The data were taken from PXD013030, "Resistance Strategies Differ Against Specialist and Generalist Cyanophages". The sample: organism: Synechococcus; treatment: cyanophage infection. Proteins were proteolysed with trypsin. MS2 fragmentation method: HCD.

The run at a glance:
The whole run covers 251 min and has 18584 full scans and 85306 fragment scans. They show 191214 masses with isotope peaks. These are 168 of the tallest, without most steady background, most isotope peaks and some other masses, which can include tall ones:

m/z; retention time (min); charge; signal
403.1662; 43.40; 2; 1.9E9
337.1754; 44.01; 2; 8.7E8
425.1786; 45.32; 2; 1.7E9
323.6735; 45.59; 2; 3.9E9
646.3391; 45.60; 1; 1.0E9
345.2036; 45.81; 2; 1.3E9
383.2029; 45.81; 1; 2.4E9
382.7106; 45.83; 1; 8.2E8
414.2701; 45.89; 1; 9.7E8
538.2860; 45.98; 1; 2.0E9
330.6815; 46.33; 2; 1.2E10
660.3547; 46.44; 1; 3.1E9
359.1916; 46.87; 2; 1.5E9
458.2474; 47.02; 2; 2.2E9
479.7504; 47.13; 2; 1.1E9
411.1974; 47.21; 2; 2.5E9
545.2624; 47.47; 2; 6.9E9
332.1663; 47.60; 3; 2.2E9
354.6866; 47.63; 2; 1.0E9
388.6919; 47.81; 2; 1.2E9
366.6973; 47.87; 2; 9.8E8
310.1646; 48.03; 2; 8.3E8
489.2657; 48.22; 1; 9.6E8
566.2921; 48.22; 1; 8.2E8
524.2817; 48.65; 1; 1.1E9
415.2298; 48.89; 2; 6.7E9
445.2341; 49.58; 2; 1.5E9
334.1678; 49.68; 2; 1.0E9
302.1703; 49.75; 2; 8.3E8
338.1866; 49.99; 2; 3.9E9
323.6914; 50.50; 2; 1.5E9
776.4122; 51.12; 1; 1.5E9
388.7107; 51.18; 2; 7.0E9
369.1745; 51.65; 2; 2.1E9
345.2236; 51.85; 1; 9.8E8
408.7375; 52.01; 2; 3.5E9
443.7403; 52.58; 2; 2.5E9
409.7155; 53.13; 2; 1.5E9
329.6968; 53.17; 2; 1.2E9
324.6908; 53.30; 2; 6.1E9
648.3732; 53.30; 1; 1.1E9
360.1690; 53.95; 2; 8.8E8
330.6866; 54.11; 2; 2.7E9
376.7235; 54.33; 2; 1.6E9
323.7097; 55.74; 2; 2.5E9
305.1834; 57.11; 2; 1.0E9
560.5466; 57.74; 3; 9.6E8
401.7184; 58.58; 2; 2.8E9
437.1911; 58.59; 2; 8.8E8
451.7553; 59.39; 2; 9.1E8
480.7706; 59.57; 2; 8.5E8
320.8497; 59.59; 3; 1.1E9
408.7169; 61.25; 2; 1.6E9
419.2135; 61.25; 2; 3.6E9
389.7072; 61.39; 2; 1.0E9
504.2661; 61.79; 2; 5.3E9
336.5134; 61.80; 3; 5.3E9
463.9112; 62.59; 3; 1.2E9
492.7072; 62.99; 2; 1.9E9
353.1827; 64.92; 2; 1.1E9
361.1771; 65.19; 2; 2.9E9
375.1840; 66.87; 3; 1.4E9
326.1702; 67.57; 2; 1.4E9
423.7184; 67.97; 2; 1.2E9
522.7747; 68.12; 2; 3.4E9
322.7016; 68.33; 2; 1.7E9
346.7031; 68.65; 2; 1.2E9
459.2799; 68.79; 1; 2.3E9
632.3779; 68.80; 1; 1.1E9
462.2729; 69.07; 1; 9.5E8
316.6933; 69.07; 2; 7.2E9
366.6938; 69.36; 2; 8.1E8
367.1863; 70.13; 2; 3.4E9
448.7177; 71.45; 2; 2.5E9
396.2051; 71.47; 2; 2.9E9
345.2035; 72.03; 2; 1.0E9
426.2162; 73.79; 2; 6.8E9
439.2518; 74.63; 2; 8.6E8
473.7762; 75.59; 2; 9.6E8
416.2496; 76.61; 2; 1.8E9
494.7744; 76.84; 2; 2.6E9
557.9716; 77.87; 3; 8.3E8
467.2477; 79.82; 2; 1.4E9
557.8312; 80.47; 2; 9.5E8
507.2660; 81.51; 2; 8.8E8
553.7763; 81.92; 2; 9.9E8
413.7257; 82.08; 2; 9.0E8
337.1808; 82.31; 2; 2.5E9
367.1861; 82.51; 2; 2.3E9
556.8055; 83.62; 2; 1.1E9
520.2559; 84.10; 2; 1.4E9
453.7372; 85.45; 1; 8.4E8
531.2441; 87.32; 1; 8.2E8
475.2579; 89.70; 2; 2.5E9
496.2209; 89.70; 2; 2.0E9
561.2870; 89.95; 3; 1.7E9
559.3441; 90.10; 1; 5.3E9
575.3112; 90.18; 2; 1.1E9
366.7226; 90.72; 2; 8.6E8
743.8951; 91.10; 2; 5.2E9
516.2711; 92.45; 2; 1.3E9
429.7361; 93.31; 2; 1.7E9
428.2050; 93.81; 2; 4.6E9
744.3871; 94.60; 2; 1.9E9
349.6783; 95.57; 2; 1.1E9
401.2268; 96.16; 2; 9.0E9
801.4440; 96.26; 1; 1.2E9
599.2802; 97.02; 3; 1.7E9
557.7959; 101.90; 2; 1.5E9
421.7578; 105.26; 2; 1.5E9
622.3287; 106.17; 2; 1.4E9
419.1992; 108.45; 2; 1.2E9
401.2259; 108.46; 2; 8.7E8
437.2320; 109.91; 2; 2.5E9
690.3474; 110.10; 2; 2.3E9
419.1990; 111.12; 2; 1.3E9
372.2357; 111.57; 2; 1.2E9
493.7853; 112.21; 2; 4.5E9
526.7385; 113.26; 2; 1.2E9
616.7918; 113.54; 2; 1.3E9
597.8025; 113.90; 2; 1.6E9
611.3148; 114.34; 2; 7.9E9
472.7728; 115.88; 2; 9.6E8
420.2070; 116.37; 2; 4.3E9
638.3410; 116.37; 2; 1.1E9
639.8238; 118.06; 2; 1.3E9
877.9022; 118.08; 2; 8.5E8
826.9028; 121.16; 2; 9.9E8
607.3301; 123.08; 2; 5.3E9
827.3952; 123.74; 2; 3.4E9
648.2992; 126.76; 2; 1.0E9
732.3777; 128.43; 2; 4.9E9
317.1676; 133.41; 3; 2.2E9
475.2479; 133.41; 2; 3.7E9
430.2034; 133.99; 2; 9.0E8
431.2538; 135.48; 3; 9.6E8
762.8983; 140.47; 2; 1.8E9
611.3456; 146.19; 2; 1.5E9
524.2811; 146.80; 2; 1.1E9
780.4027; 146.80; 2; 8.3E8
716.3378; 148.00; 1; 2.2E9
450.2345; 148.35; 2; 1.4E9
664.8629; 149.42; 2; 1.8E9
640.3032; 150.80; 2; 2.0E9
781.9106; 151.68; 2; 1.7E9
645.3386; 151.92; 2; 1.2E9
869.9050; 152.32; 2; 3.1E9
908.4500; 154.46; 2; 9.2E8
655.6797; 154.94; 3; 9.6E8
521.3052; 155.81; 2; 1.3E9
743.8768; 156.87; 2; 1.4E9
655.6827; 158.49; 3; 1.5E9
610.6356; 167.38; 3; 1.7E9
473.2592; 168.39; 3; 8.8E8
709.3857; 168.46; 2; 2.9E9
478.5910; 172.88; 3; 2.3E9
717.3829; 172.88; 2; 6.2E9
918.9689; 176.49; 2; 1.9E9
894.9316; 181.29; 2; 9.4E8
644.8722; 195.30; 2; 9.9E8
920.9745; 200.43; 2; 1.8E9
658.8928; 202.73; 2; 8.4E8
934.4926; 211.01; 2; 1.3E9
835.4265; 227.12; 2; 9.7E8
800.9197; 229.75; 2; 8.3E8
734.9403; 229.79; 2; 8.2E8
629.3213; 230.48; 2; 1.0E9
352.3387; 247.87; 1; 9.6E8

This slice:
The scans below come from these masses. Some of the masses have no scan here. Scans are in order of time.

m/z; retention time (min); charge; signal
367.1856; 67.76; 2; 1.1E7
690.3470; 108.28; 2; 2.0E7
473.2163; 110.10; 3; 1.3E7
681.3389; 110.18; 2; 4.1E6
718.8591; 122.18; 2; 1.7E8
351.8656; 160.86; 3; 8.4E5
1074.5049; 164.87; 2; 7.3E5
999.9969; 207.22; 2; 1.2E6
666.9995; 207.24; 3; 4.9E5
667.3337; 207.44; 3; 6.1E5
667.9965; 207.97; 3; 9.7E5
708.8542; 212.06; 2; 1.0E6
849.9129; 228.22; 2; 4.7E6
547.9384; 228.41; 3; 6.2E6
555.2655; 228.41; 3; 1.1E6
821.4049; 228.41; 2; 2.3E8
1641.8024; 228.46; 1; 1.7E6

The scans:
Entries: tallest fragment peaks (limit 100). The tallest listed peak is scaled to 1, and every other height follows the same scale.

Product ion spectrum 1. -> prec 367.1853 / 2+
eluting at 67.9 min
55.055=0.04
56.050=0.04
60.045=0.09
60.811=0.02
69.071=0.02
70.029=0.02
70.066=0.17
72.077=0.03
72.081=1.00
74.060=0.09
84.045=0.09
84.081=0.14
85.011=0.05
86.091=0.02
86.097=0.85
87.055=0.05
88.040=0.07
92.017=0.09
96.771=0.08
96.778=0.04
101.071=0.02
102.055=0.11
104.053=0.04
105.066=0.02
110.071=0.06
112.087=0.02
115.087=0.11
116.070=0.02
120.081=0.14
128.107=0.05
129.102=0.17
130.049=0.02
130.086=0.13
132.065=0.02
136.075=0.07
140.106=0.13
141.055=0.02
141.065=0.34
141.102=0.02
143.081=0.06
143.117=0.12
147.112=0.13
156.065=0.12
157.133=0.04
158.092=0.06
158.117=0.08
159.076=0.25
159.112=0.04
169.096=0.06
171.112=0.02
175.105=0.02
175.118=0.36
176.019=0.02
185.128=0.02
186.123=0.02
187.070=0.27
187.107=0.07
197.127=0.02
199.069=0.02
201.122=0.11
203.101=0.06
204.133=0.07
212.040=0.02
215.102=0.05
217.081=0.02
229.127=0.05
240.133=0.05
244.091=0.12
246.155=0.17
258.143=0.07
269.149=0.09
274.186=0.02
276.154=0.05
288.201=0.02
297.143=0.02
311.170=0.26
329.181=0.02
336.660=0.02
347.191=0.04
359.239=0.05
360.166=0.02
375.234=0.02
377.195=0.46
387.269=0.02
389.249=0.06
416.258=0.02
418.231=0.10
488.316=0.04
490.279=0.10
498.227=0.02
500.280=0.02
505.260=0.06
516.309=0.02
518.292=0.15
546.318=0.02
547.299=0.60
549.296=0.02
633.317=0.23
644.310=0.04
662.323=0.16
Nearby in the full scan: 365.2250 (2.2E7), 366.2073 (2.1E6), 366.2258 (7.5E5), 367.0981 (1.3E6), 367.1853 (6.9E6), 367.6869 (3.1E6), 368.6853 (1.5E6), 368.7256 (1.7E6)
Explained peaks: 175.118: y_1; 246.155: y_2; 377.195: y_3; 490.279: y_4; 547.299: y_5; 662.323: y_6; 187.070: b_2; 244.091: b_3; 158.092: y_1-NH3; 229.127: y_2-NH3; 360.166: y_3-NH3; 644.310: y_6-H2O; 159.076: a_2; 86.097: L/I immonium; 88.040: D immonium; 104.053: M immonium; 112.087: R-NH3 immonium
Rank 1: ADGLMAR
How sure: very high

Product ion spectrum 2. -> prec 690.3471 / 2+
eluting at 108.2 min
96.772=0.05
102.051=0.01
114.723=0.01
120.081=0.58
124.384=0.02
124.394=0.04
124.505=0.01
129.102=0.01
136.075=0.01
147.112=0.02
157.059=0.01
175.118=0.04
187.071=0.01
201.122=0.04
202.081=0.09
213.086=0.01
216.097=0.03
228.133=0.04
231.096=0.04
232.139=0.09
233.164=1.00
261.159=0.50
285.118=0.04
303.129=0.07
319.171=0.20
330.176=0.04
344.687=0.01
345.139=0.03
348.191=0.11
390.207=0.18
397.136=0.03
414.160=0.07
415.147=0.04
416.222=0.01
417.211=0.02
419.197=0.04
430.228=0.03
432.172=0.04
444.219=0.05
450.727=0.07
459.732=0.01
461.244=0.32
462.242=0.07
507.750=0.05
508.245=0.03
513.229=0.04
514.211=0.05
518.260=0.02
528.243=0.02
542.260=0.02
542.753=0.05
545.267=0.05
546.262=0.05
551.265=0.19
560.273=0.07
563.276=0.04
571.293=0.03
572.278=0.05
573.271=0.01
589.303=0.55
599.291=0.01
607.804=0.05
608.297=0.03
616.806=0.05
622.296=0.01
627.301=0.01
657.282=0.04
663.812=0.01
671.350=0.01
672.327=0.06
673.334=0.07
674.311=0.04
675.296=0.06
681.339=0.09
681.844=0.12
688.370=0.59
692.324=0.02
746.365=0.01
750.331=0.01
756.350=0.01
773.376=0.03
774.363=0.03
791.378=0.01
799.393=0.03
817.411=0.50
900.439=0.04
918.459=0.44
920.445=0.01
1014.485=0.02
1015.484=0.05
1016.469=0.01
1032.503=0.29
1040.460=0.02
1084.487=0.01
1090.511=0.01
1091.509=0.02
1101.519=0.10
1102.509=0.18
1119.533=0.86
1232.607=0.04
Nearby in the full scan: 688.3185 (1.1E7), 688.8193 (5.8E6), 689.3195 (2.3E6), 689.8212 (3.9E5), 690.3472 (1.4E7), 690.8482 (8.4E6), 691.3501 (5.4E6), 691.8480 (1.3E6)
Explained peaks: 175.118: y_1; 232.139: y_2; 319.171: y_3; 390.207: y_4; 461.244: y_5; 589.303: y_6; 688.370: y_7; 344.687: y_7++; 817.411: y_8; 918.459: y_9; 459.732: y_9++; 1032.503: y_10; 1119.533: y_11; 560.273: y_11++; 1232.607: y_12; 616.806: y_12++; 261.159: b_2; 348.191: b_3; 563.276: b_5; 692.324: b_6; 571.293: y_6-H2O; 572.278: y_6-NH3; 671.350: y_7-NH3; 799.393: y_8-H2O; 900.439: y_9-H2O; 450.727: y_9-H2O++; 1014.485: y_10-H2O; 1015.484: y_10-NH3; 507.750: y_10-H2O++; 508.245: y_10-NH3++; 1101.519: y_11-H2O; 1102.509: y_11-NH3; 551.265: y_11-H2O++; 607.804: y_12-H2O++; 608.297: y_12-NH3++; 330.176: b_3-H2O; 444.219: b_4-H2O; 545.267: b_5-H2O; 674.311: b_6-H2O; 675.296: b_6-NH3; 773.376: b_7-H2O; 774.363: b_7-NH3; 233.164: a_2; 681.339: parent-H2O++; 201.122: LS internal; 202.081: SN internal; 213.086: TE-H2O internal; 216.097: NT internal; 228.133: VQ internal; 231.096: TE internal; 285.118: SNT-H2O internal; 303.129: SNT internal; 345.139: NTE internal; 432.172: SNTE internal; 120.081: F immonium; 681.844: parent-H2O++ iso1
Rank 1: FLSNTEVQAASGR
How sure: very high

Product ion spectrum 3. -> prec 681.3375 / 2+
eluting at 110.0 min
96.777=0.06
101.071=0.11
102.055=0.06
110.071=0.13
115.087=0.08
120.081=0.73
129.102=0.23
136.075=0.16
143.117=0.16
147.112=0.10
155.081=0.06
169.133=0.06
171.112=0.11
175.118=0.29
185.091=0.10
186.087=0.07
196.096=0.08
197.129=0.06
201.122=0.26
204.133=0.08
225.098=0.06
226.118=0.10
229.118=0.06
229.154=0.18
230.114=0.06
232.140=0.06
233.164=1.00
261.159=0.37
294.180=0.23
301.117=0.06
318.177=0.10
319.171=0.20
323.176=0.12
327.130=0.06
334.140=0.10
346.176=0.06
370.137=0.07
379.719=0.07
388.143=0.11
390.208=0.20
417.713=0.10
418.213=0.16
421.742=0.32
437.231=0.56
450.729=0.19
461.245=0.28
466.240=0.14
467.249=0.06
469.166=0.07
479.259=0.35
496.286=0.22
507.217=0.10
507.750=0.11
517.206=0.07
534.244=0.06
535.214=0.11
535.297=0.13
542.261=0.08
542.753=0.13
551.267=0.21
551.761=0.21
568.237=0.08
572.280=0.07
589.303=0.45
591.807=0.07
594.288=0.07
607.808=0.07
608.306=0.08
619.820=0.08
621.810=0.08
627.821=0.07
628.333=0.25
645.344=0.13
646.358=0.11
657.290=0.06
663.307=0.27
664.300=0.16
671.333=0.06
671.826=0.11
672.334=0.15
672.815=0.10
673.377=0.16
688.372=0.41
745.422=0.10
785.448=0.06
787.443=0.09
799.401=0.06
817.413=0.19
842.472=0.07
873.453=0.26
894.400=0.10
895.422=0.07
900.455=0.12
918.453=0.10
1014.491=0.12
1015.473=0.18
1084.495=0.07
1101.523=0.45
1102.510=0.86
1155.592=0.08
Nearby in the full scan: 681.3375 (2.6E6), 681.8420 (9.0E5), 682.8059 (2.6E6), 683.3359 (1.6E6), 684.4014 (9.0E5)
Relative to scan 2, the neutral mass is about 18.02 Da lighter. Recurring here: that scan's y_1, y_2, y_3, y_4, y_5, y_6, y_7 and y_8. Shifted by that mass, divided by the ion's charge: that scan's y_9 to 900.455, y_9++ to 450.729, y_10 to 1014.491, y_11 to 1101.523, y_11++ to 551.267.
Explained peaks: 175.118: y_1; 232.140: y_2; 319.171: y_3; 390.208: y_4; 461.245: y_5; 589.303: y_6; 688.372: y_7; 817.413: y_8; 900.455: y_9; 450.729: y_9++; 1014.491: y_10; 507.750: y_10++; 1101.523: y_11; 551.267: y_11++; 607.808: y_12++; 261.159: b_2; 572.280: y_6-NH3; 799.401: y_8-H2O; 1084.495: y_11-NH3; 542.261: y_11-H2O++; 542.753: y_11-NH3++; 657.290: b_6-NH3; 233.164: a_2; 672.334: parent-H2O++; 230.114: AAS internal; 327.130: NT(-h2o)E internal; 101.071: Q immonium; 102.055: E immonium; 120.081: F immonium; 608.306: y_12++ iso1
Rank 1: FLSNT(-h2o)EVQAASGR
How sure: moderate

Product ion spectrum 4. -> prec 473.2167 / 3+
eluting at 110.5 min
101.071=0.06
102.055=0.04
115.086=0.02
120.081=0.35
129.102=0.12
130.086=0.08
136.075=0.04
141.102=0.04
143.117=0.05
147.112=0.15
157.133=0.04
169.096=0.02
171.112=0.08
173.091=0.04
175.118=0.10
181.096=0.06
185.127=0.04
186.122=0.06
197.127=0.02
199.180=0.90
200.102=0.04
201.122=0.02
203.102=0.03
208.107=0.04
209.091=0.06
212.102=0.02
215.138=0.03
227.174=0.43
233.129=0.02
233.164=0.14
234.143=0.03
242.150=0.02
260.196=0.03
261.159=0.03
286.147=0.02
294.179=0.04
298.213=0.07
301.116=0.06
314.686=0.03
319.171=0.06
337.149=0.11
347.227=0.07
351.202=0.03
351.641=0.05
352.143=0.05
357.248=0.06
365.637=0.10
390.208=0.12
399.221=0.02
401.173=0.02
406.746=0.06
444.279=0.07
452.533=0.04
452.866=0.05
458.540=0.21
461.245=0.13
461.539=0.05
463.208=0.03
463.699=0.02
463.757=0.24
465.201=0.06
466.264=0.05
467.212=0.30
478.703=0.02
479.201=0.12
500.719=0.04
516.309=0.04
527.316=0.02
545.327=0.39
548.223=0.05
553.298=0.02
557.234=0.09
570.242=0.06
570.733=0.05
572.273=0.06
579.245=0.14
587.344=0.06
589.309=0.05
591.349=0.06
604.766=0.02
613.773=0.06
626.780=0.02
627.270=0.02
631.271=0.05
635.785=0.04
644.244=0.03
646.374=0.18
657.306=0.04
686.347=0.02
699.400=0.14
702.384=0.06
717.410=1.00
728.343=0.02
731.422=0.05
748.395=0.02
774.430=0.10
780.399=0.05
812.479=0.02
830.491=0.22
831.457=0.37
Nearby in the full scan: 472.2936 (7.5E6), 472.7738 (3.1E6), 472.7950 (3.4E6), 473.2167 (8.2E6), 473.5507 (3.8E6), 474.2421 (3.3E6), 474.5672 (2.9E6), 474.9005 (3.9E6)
Against scan 2, this peptide measures about 37.95 Da heavier. Shared peaks include scan 2's b_2, y_1, y_3, y_4, y_5 and y_6. Shifted by that mass, divided by the ion's charge: scan 2's y_9++ to 478.703, y_11++ to 579.245, y_12++ to 635.785.
Explained peaks: 175.118: y_1; 319.171: y_3; 390.208: y_4; 461.245: y_5; 589.309: y_6; 478.703: y_9++; 579.245: y_11++; 635.785: y_12++; 261.159: b_2; 572.273: y_6-NH3; 286.147: y_6-H2O++; 570.242: y_11-H2O++; 570.733: y_11-NH3++; 626.780: y_12-H2O++; 627.270: y_12-NH3++; 233.164: a_2; 467.212: parent-H2O+++; 101.071: Q immonium; 120.081: F immonium
Rank 1: FLSNTEVQAASGR plus a calcium ion in place of two protons (+37.947 Da), site not determined
How sure: moderate

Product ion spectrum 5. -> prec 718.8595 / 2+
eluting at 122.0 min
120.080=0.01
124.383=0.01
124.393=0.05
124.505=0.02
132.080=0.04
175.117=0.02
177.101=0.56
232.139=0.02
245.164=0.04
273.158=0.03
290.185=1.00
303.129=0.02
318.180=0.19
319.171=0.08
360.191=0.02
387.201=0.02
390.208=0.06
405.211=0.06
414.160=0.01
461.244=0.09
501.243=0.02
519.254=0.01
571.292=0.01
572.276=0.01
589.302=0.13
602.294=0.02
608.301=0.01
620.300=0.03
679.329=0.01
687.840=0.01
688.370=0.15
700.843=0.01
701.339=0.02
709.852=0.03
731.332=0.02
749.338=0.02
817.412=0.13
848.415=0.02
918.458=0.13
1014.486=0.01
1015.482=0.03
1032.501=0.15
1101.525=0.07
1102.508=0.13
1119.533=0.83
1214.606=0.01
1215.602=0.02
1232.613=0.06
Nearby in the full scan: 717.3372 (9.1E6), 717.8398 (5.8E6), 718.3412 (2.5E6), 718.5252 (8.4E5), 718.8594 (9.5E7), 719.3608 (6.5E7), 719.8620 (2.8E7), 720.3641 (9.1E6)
Against scan 2, the neutral mass is about 57.02 Da heavier. The peaks in common include scan 2's y_5, y_6, y_7, y_8, y_9, y_10, y_11 and y_12. Shifted by that mass: that scan's b_2 to 318.180, b_3 to 405.211, b_5 to 620.300, b_6 to 749.338.
Explained peaks: 175.117: y_1; 232.139: y_2; 319.171: y_3; 390.208: y_4; 461.244: y_5; 589.302: y_6; 688.370: y_7; 817.412: y_8; 918.458: y_9; 1032.501: y_10; 1119.533: y_11; 1232.613: y_12; 318.180: b_2; 405.211: b_3; 519.254: b_4; 620.300: b_5; 749.338: b_6; 848.415: b_7; 571.292: y_6-H2O; 572.276: y_6-NH3; 1014.486: y_10-H2O; 1015.482: y_10-NH3; 1102.508: y_11-NH3; 1214.606: y_12-H2O; 608.301: y_12-NH3++; 387.201: b_3-H2O; 501.243: b_4-H2O; 602.294: b_5-H2O; 731.332: b_6-H2O; 1101.525: b_10-NH3; 177.101: a_1; 290.185: a_2; 709.852: parent-H2O++; 303.129: SNT internal; 120.080: F immonium
Rank 1: (cam)-FLSNTEVQAASGR
How sure: moderate

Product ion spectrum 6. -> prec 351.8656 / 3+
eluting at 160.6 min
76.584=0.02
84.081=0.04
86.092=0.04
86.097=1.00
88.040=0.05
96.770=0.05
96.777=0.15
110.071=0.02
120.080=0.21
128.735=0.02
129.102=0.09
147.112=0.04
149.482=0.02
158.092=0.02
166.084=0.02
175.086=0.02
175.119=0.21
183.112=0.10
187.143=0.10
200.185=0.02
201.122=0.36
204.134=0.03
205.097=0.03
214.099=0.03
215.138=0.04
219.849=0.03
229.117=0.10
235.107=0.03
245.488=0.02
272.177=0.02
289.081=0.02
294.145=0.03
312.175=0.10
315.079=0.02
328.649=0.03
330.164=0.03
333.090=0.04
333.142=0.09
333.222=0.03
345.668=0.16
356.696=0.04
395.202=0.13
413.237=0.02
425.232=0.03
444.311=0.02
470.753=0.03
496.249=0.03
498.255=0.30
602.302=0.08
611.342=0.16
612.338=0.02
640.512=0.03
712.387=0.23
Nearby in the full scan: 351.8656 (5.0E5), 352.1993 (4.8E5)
Explained peaks: 175.119: y_1; 312.175: y_2; 498.255: y_3; 611.342: y_4; 712.387: y_5; 356.696: y_5++; 413.237: y_6++; 470.753: y_7++; 229.117: b_2; 158.092: y_1-NH3; 425.232: b_4-H2O; 201.122: a_2; 187.143: LT-CO internal; 215.138: LT internal; 330.164: DLT internal; 86.097: L/I immonium; 88.040: D immonium; 110.071: H immonium
Rank 1: LDLTIWHR
How sure: very high

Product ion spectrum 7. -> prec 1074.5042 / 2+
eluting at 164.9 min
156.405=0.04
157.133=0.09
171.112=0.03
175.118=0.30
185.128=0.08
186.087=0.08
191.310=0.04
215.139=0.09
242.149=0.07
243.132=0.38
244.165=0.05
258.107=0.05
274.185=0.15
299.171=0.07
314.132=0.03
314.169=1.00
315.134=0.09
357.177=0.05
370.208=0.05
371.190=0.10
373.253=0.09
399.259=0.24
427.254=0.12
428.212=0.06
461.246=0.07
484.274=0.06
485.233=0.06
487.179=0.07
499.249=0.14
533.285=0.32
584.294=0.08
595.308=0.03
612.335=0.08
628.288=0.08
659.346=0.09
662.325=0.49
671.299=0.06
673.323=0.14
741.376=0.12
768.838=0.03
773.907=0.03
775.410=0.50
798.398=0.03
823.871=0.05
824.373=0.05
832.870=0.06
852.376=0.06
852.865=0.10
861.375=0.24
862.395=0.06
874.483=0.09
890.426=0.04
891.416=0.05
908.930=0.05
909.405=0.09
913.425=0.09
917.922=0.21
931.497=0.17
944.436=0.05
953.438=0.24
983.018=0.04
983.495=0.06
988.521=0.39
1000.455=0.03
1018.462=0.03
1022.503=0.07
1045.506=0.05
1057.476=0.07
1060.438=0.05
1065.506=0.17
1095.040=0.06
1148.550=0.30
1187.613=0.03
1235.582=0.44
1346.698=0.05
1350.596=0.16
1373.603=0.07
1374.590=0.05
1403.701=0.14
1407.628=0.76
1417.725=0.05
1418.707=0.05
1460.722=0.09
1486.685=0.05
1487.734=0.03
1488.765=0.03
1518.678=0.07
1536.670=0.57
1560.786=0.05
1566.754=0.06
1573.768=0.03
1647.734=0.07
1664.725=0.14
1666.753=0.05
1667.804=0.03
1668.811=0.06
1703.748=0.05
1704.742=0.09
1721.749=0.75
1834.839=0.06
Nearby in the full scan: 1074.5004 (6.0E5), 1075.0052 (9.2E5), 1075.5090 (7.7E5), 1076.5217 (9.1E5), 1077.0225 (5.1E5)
Explained peaks: 175.118: y_1; 274.185: y_2; 373.253: y_3; 533.285: y_4; 662.325: y_5; 775.410: y_6; 874.483: y_7; 931.497: y_8; 988.521: y_9; 1148.550: y_10; 1235.582: y_11; 1350.596: y_12; 1407.628: y_13; 1536.670: y_14; 768.838: y_14++; 1664.725: y_15; 832.870: y_15++; 1721.749: y_16; 861.375: y_16++; 1834.839: y_17; 917.922: y_17++; 953.438: y_18++; 243.132: b_2; 314.169: b_3; 427.254: b_4; 484.274: b_5; 612.335: b_6; 741.376: b_7; 798.398: b_8; 913.425: b_9; 1000.455: b_10; 1373.603: b_14; 1486.685: b_15; 1518.678: y_14-H2O; 823.871: y_15-H2O++; 1703.748: y_16-H2O; 1704.742: y_16-NH3; 852.376: y_16-H2O++; 852.865: y_16-NH3++; 909.405: y_17-NH3++; 944.436: y_18-H2O++; 595.308: b_6-NH3; 215.139: a_2; 399.259: a_4; 1065.506: parent-H2O++; 157.133: AI-CO internal; 171.112: IG internal; 185.128: AI internal; 186.087: GQ internal; 242.149: AIG internal; 258.107: QE internal; 299.171: IGQ internal; 370.208: AIGQ internal; 371.190: EAIG internal; 428.212: IGQE internal; 824.373: y_15-H2O++ iso1
Rank 1: IEAIGQEGDSC(cam)GGVIEC(cam)VVR
How sure: very high

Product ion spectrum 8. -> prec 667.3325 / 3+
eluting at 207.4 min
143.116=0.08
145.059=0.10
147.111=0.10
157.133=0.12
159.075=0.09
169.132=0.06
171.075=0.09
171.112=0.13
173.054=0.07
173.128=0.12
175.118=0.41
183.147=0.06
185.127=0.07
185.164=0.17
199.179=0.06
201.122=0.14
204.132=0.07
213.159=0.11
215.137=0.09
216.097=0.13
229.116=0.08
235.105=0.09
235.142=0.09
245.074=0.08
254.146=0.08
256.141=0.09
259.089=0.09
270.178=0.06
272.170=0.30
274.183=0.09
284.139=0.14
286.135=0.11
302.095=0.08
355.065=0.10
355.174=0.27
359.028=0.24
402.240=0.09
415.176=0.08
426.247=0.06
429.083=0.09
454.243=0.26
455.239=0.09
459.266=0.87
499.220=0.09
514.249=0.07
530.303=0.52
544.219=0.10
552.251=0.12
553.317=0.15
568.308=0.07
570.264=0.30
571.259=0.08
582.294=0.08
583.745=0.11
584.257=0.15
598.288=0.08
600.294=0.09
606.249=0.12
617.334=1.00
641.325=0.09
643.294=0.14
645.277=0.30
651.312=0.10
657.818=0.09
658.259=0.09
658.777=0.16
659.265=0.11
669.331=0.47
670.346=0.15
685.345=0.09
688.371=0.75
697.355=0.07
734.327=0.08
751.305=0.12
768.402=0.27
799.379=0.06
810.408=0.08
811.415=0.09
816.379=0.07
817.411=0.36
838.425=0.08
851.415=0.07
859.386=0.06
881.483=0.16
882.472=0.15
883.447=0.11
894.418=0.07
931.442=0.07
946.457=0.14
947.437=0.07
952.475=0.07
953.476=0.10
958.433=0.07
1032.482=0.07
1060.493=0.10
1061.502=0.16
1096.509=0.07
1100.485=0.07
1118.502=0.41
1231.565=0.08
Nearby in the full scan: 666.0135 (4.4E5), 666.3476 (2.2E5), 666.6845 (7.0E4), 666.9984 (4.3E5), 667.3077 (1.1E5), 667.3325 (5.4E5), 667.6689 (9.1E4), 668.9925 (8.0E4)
Explained peaks: 175.118: y_1; 274.183: y_2; 402.240: y_3; 459.266: y_4; 530.303: y_5; 617.334: y_6; 688.371: y_7; 817.411: y_8; 946.457: y_9; 1118.502: y_11; 145.059: b_2; 216.097: b_3; 570.264: b_6; 669.331: b_7; 768.402: b_8; 881.483: b_9; 1100.485: y_11-H2O; 883.447: y_17-H2O++; 552.251: b_6-H2O; 143.116: AV-CO internal; 159.075: AS internal; 171.112: AV internal; 173.054: GD internal; 185.164: VL-CO internal; 213.159: VL internal; 245.074: DE internal; 256.141: PW-CO internal; 259.089: EE internal; 270.178: AVV internal; 284.139: PW internal; 302.095: GDE internal; 355.174: APW internal; 454.243: PWAV internal
Rank 1: SGAPWAVVLGDEEASAGQVR at M+1
How sure: very high

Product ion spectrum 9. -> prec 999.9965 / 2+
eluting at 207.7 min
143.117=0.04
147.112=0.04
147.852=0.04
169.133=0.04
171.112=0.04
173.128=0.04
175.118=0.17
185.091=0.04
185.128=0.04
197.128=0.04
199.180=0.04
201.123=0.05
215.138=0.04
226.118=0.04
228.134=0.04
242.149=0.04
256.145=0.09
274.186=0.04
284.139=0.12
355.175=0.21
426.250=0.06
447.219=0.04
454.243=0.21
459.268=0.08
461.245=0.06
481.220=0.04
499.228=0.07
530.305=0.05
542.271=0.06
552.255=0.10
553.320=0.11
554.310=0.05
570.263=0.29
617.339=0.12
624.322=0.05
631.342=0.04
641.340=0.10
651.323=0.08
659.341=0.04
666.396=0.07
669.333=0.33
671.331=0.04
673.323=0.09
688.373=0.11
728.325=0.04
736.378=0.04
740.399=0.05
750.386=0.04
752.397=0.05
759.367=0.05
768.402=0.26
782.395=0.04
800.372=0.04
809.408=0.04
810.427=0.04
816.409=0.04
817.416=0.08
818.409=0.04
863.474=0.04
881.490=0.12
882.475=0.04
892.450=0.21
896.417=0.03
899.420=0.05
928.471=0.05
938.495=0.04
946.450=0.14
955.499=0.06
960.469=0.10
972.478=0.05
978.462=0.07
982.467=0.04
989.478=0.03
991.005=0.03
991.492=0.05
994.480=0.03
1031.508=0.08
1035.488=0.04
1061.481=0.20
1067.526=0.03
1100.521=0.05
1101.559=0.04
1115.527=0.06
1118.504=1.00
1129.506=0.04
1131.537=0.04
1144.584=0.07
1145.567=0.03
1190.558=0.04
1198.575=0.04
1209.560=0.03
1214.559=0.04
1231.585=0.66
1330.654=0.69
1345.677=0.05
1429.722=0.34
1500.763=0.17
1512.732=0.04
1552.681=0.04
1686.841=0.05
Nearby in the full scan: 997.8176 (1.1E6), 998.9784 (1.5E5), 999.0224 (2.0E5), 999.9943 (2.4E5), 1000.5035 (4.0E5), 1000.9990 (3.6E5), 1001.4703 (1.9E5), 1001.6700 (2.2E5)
Explained peaks: 175.118: y_1; 274.186: y_2; 459.268: y_4; 530.305: y_5; 617.339: y_6; 688.373: y_7; 817.416: y_8; 946.450: y_9; 1061.481: y_10; 1118.504: y_11; 1231.585: y_12; 1330.654: y_13; 1429.722: y_14; 1500.763: y_15; 1686.841: y_16; 892.450: y_17++; 499.228: b_5; 570.263: b_6; 669.333: b_7; 768.402: b_8; 881.490: b_9; 1214.559: y_12-NH3; 481.220: b_5-H2O; 552.255: b_6-H2O; 651.323: b_7-H2O; 750.386: b_8-H2O; 863.474: b_9-H2O; 542.271: a_6; 641.340: a_7; 991.492: parent-NH3++; 143.117: AV-CO internal; 171.112: AV internal; 226.118: GAP internal; 228.134: QV internal; 256.145: PW-CO internal; 284.139: PW internal; 355.175: APW internal; 454.243: PWAV internal; 666.396: PWAVVL internal
Rank 1: SGAPWAVVLGDEEASAGQVR
How sure: very high

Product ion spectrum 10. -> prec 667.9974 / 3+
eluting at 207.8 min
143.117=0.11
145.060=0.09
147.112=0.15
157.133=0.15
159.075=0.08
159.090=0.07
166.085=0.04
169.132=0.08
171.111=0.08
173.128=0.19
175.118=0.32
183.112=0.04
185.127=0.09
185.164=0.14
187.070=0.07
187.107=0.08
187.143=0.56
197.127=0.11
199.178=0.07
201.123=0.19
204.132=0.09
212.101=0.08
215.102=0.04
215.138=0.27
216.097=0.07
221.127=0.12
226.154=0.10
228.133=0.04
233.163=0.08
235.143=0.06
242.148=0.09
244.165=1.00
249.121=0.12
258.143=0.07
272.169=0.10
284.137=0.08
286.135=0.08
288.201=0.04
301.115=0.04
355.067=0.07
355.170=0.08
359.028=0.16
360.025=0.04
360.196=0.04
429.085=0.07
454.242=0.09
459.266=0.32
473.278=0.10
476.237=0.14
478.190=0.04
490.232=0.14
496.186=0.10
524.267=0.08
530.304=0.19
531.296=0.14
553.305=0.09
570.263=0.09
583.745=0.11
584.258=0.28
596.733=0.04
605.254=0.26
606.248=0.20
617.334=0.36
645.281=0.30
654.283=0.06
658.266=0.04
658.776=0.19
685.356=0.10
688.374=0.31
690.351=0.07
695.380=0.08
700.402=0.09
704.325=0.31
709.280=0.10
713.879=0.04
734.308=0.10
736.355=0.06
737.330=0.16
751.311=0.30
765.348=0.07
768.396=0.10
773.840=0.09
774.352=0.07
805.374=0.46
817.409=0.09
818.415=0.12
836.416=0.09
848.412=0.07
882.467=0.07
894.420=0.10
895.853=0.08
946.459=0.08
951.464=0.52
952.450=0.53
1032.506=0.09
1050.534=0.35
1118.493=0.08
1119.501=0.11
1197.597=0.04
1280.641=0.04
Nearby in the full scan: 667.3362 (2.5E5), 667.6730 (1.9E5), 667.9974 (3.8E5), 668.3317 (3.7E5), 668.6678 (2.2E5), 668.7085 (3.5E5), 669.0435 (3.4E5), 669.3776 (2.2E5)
Explained peaks: 175.118: y_1; 459.266: y_4; 530.304: y_5; 617.334: y_6; 688.374: y_7; 817.409: y_8; 946.459: y_9; 1118.493: y_11; 145.060: b_2; 216.097: b_3; 570.263: b_6; 768.396: b_8; 159.090: W immonium; 818.415: y_8 iso1; 1119.501: y_11 iso1
Rank 1: SGAPWAVVLGDEEASAGQVR at M+3
How sure: high

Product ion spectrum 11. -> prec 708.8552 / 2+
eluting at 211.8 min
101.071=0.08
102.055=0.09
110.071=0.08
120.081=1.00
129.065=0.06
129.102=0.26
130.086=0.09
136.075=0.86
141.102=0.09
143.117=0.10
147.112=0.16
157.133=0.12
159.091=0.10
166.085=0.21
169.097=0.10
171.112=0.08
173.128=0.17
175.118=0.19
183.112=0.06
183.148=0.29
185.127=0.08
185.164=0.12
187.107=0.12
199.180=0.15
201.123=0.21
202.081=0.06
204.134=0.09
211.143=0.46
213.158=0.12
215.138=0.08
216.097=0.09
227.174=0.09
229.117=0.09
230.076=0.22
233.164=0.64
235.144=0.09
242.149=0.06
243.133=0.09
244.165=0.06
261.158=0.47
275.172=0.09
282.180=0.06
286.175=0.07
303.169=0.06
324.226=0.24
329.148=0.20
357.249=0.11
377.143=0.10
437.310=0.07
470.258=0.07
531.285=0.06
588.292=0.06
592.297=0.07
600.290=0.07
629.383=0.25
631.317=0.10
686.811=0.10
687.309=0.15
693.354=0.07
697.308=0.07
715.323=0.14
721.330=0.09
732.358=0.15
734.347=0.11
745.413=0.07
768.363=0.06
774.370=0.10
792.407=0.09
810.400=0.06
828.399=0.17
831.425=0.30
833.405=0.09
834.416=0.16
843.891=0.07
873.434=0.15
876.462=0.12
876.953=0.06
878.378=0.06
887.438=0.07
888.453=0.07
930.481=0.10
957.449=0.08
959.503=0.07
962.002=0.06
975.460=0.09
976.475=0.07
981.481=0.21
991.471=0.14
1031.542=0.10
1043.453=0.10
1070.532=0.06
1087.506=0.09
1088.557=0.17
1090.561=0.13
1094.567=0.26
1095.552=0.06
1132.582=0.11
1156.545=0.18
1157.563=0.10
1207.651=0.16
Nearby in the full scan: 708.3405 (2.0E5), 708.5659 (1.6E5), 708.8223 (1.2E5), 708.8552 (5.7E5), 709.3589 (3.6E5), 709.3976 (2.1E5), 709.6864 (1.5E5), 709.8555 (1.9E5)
Explained peaks: 166.085: y_1; 329.148: y_2; 1043.453: y_8; 1156.545: y_9; 261.158: b_2; 732.358: b_6; 1088.557: b_9; 715.323: b_6-NH3; 233.164: a_2; 102.055: E immonium; 120.081: F immonium; 136.075: Y immonium
Rank 1: FLLDENDKIYF
How sure: moderate

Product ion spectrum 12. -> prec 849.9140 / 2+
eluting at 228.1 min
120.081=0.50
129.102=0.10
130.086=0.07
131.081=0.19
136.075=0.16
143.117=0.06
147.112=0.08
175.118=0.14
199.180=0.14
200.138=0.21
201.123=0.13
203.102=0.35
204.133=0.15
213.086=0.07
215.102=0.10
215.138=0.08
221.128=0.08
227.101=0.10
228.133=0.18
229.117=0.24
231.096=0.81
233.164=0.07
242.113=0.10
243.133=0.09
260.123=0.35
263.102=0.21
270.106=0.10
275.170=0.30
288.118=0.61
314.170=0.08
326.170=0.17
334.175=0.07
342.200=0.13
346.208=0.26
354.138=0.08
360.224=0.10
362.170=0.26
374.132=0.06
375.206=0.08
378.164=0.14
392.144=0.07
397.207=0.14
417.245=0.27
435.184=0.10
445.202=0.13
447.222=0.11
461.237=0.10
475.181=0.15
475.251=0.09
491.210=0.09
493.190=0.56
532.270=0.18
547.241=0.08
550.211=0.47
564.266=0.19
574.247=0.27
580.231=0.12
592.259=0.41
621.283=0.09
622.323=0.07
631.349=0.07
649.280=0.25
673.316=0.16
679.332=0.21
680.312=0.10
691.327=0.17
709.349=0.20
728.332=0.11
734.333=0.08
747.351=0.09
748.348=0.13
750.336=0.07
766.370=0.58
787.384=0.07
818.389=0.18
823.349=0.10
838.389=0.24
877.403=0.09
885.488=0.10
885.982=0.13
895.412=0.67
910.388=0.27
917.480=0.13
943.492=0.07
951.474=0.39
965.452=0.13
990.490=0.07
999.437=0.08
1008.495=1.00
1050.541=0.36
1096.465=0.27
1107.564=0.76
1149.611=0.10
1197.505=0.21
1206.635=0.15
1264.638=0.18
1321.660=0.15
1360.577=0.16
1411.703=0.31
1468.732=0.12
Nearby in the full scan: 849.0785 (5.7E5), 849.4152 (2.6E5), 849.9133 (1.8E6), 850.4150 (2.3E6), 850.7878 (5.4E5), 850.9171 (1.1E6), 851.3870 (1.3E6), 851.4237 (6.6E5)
Explained peaks: -
Rank 1: no reliable match

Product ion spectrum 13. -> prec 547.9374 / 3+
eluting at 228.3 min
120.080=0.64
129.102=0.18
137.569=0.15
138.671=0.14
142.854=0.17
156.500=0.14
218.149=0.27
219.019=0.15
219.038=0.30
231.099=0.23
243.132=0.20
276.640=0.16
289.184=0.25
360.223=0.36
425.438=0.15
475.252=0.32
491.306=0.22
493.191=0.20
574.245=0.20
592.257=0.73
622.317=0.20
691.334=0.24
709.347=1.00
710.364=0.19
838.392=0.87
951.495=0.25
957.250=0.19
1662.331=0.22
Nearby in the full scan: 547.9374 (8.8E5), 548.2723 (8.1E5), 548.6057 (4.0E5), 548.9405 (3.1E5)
Explained peaks: 218.149: y_2; 289.184: y_3; 360.223: y_4; 475.252: y_5; 622.317: y_6; 709.347: y_7; 838.392: y_8; 951.495: y_9; 231.099: b_2; 493.191: b_4; 592.257: b_5; 691.334: b_6; 129.102: y_1-H2O; 574.245: b_5-H2O; 243.132: LE internal; 120.080: F immonium
Rank 1: TEFDVVLESFDAAAK
How sure: very high

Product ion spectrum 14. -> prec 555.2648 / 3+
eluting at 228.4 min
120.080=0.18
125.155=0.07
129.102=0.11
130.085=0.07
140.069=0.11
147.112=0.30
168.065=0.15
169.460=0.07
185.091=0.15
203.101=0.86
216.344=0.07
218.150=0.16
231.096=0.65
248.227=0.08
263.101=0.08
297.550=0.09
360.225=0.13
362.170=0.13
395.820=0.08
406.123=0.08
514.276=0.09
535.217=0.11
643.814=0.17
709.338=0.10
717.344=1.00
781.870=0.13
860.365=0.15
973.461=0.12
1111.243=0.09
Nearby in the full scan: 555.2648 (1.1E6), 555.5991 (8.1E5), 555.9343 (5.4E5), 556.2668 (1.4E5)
Relative to scan 13, this peptide measures about 21.98 Da heavier. The peaks in common include that scan's b_2, y_2, y_4 and y_7. Shifted by that mass: scan 13's y_8 to 860.365, y_9 to 973.461.
Explained peaks: 147.112: y_1; 218.150: y_2; 360.225: y_4; 709.338: y_7; 860.365: y_8; 973.461: y_9; 643.814: y_12++; 717.344: y_13++; 781.870: y_14++; 231.096: b_2; 129.102: y_1-H2O; 130.085: y_1-NH3; 203.101: a_2; 263.101: FD internal; 362.170: FDV internal; 120.080: F immonium
Rank 1: TEFDVVLESFDAAAK, carrying a sodium ion in place of a proton (+21.982 Da) at an undetermined site
How sure: high

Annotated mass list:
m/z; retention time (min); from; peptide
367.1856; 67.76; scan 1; ADGLMAR
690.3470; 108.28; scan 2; FLSNTEVQAASGR
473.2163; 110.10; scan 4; FLSNTEVQAASGR + a calcium ion in place of two protons (+37.947 Da) (site open) (uncertain)
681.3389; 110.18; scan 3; FLSNT(-h2o)EVQAASGR (uncertain)
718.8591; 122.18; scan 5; (cam)-FLSNTEVQAASGR (uncertain)
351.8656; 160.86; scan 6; LDLTIWHR
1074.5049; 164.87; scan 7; IEAIGQEGDSC(cam)GGVIEC(cam)VVR
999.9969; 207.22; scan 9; SGAPWAVVLGDEEASAGQVR
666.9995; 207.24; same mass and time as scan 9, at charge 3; SGAPWAVVLGDEEASAGQVR
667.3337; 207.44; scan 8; SGAPWAVVLGDEEASAGQVR at M+1
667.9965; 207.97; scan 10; SGAPWAVVLGDEEASAGQVR at M+3
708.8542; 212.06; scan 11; FLLDENDKIYF (uncertain)
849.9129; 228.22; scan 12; unlabelled
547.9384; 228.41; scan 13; TEFDVVLESFDAAAK
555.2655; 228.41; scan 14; TEFDVVLESFDAAAK plus a sodium ion in place of a proton (+21.982 Da), site not determined
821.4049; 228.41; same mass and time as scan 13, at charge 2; TEFDVVLESFDAAAK
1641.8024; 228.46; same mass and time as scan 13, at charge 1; TEFDVVLESFDAAAK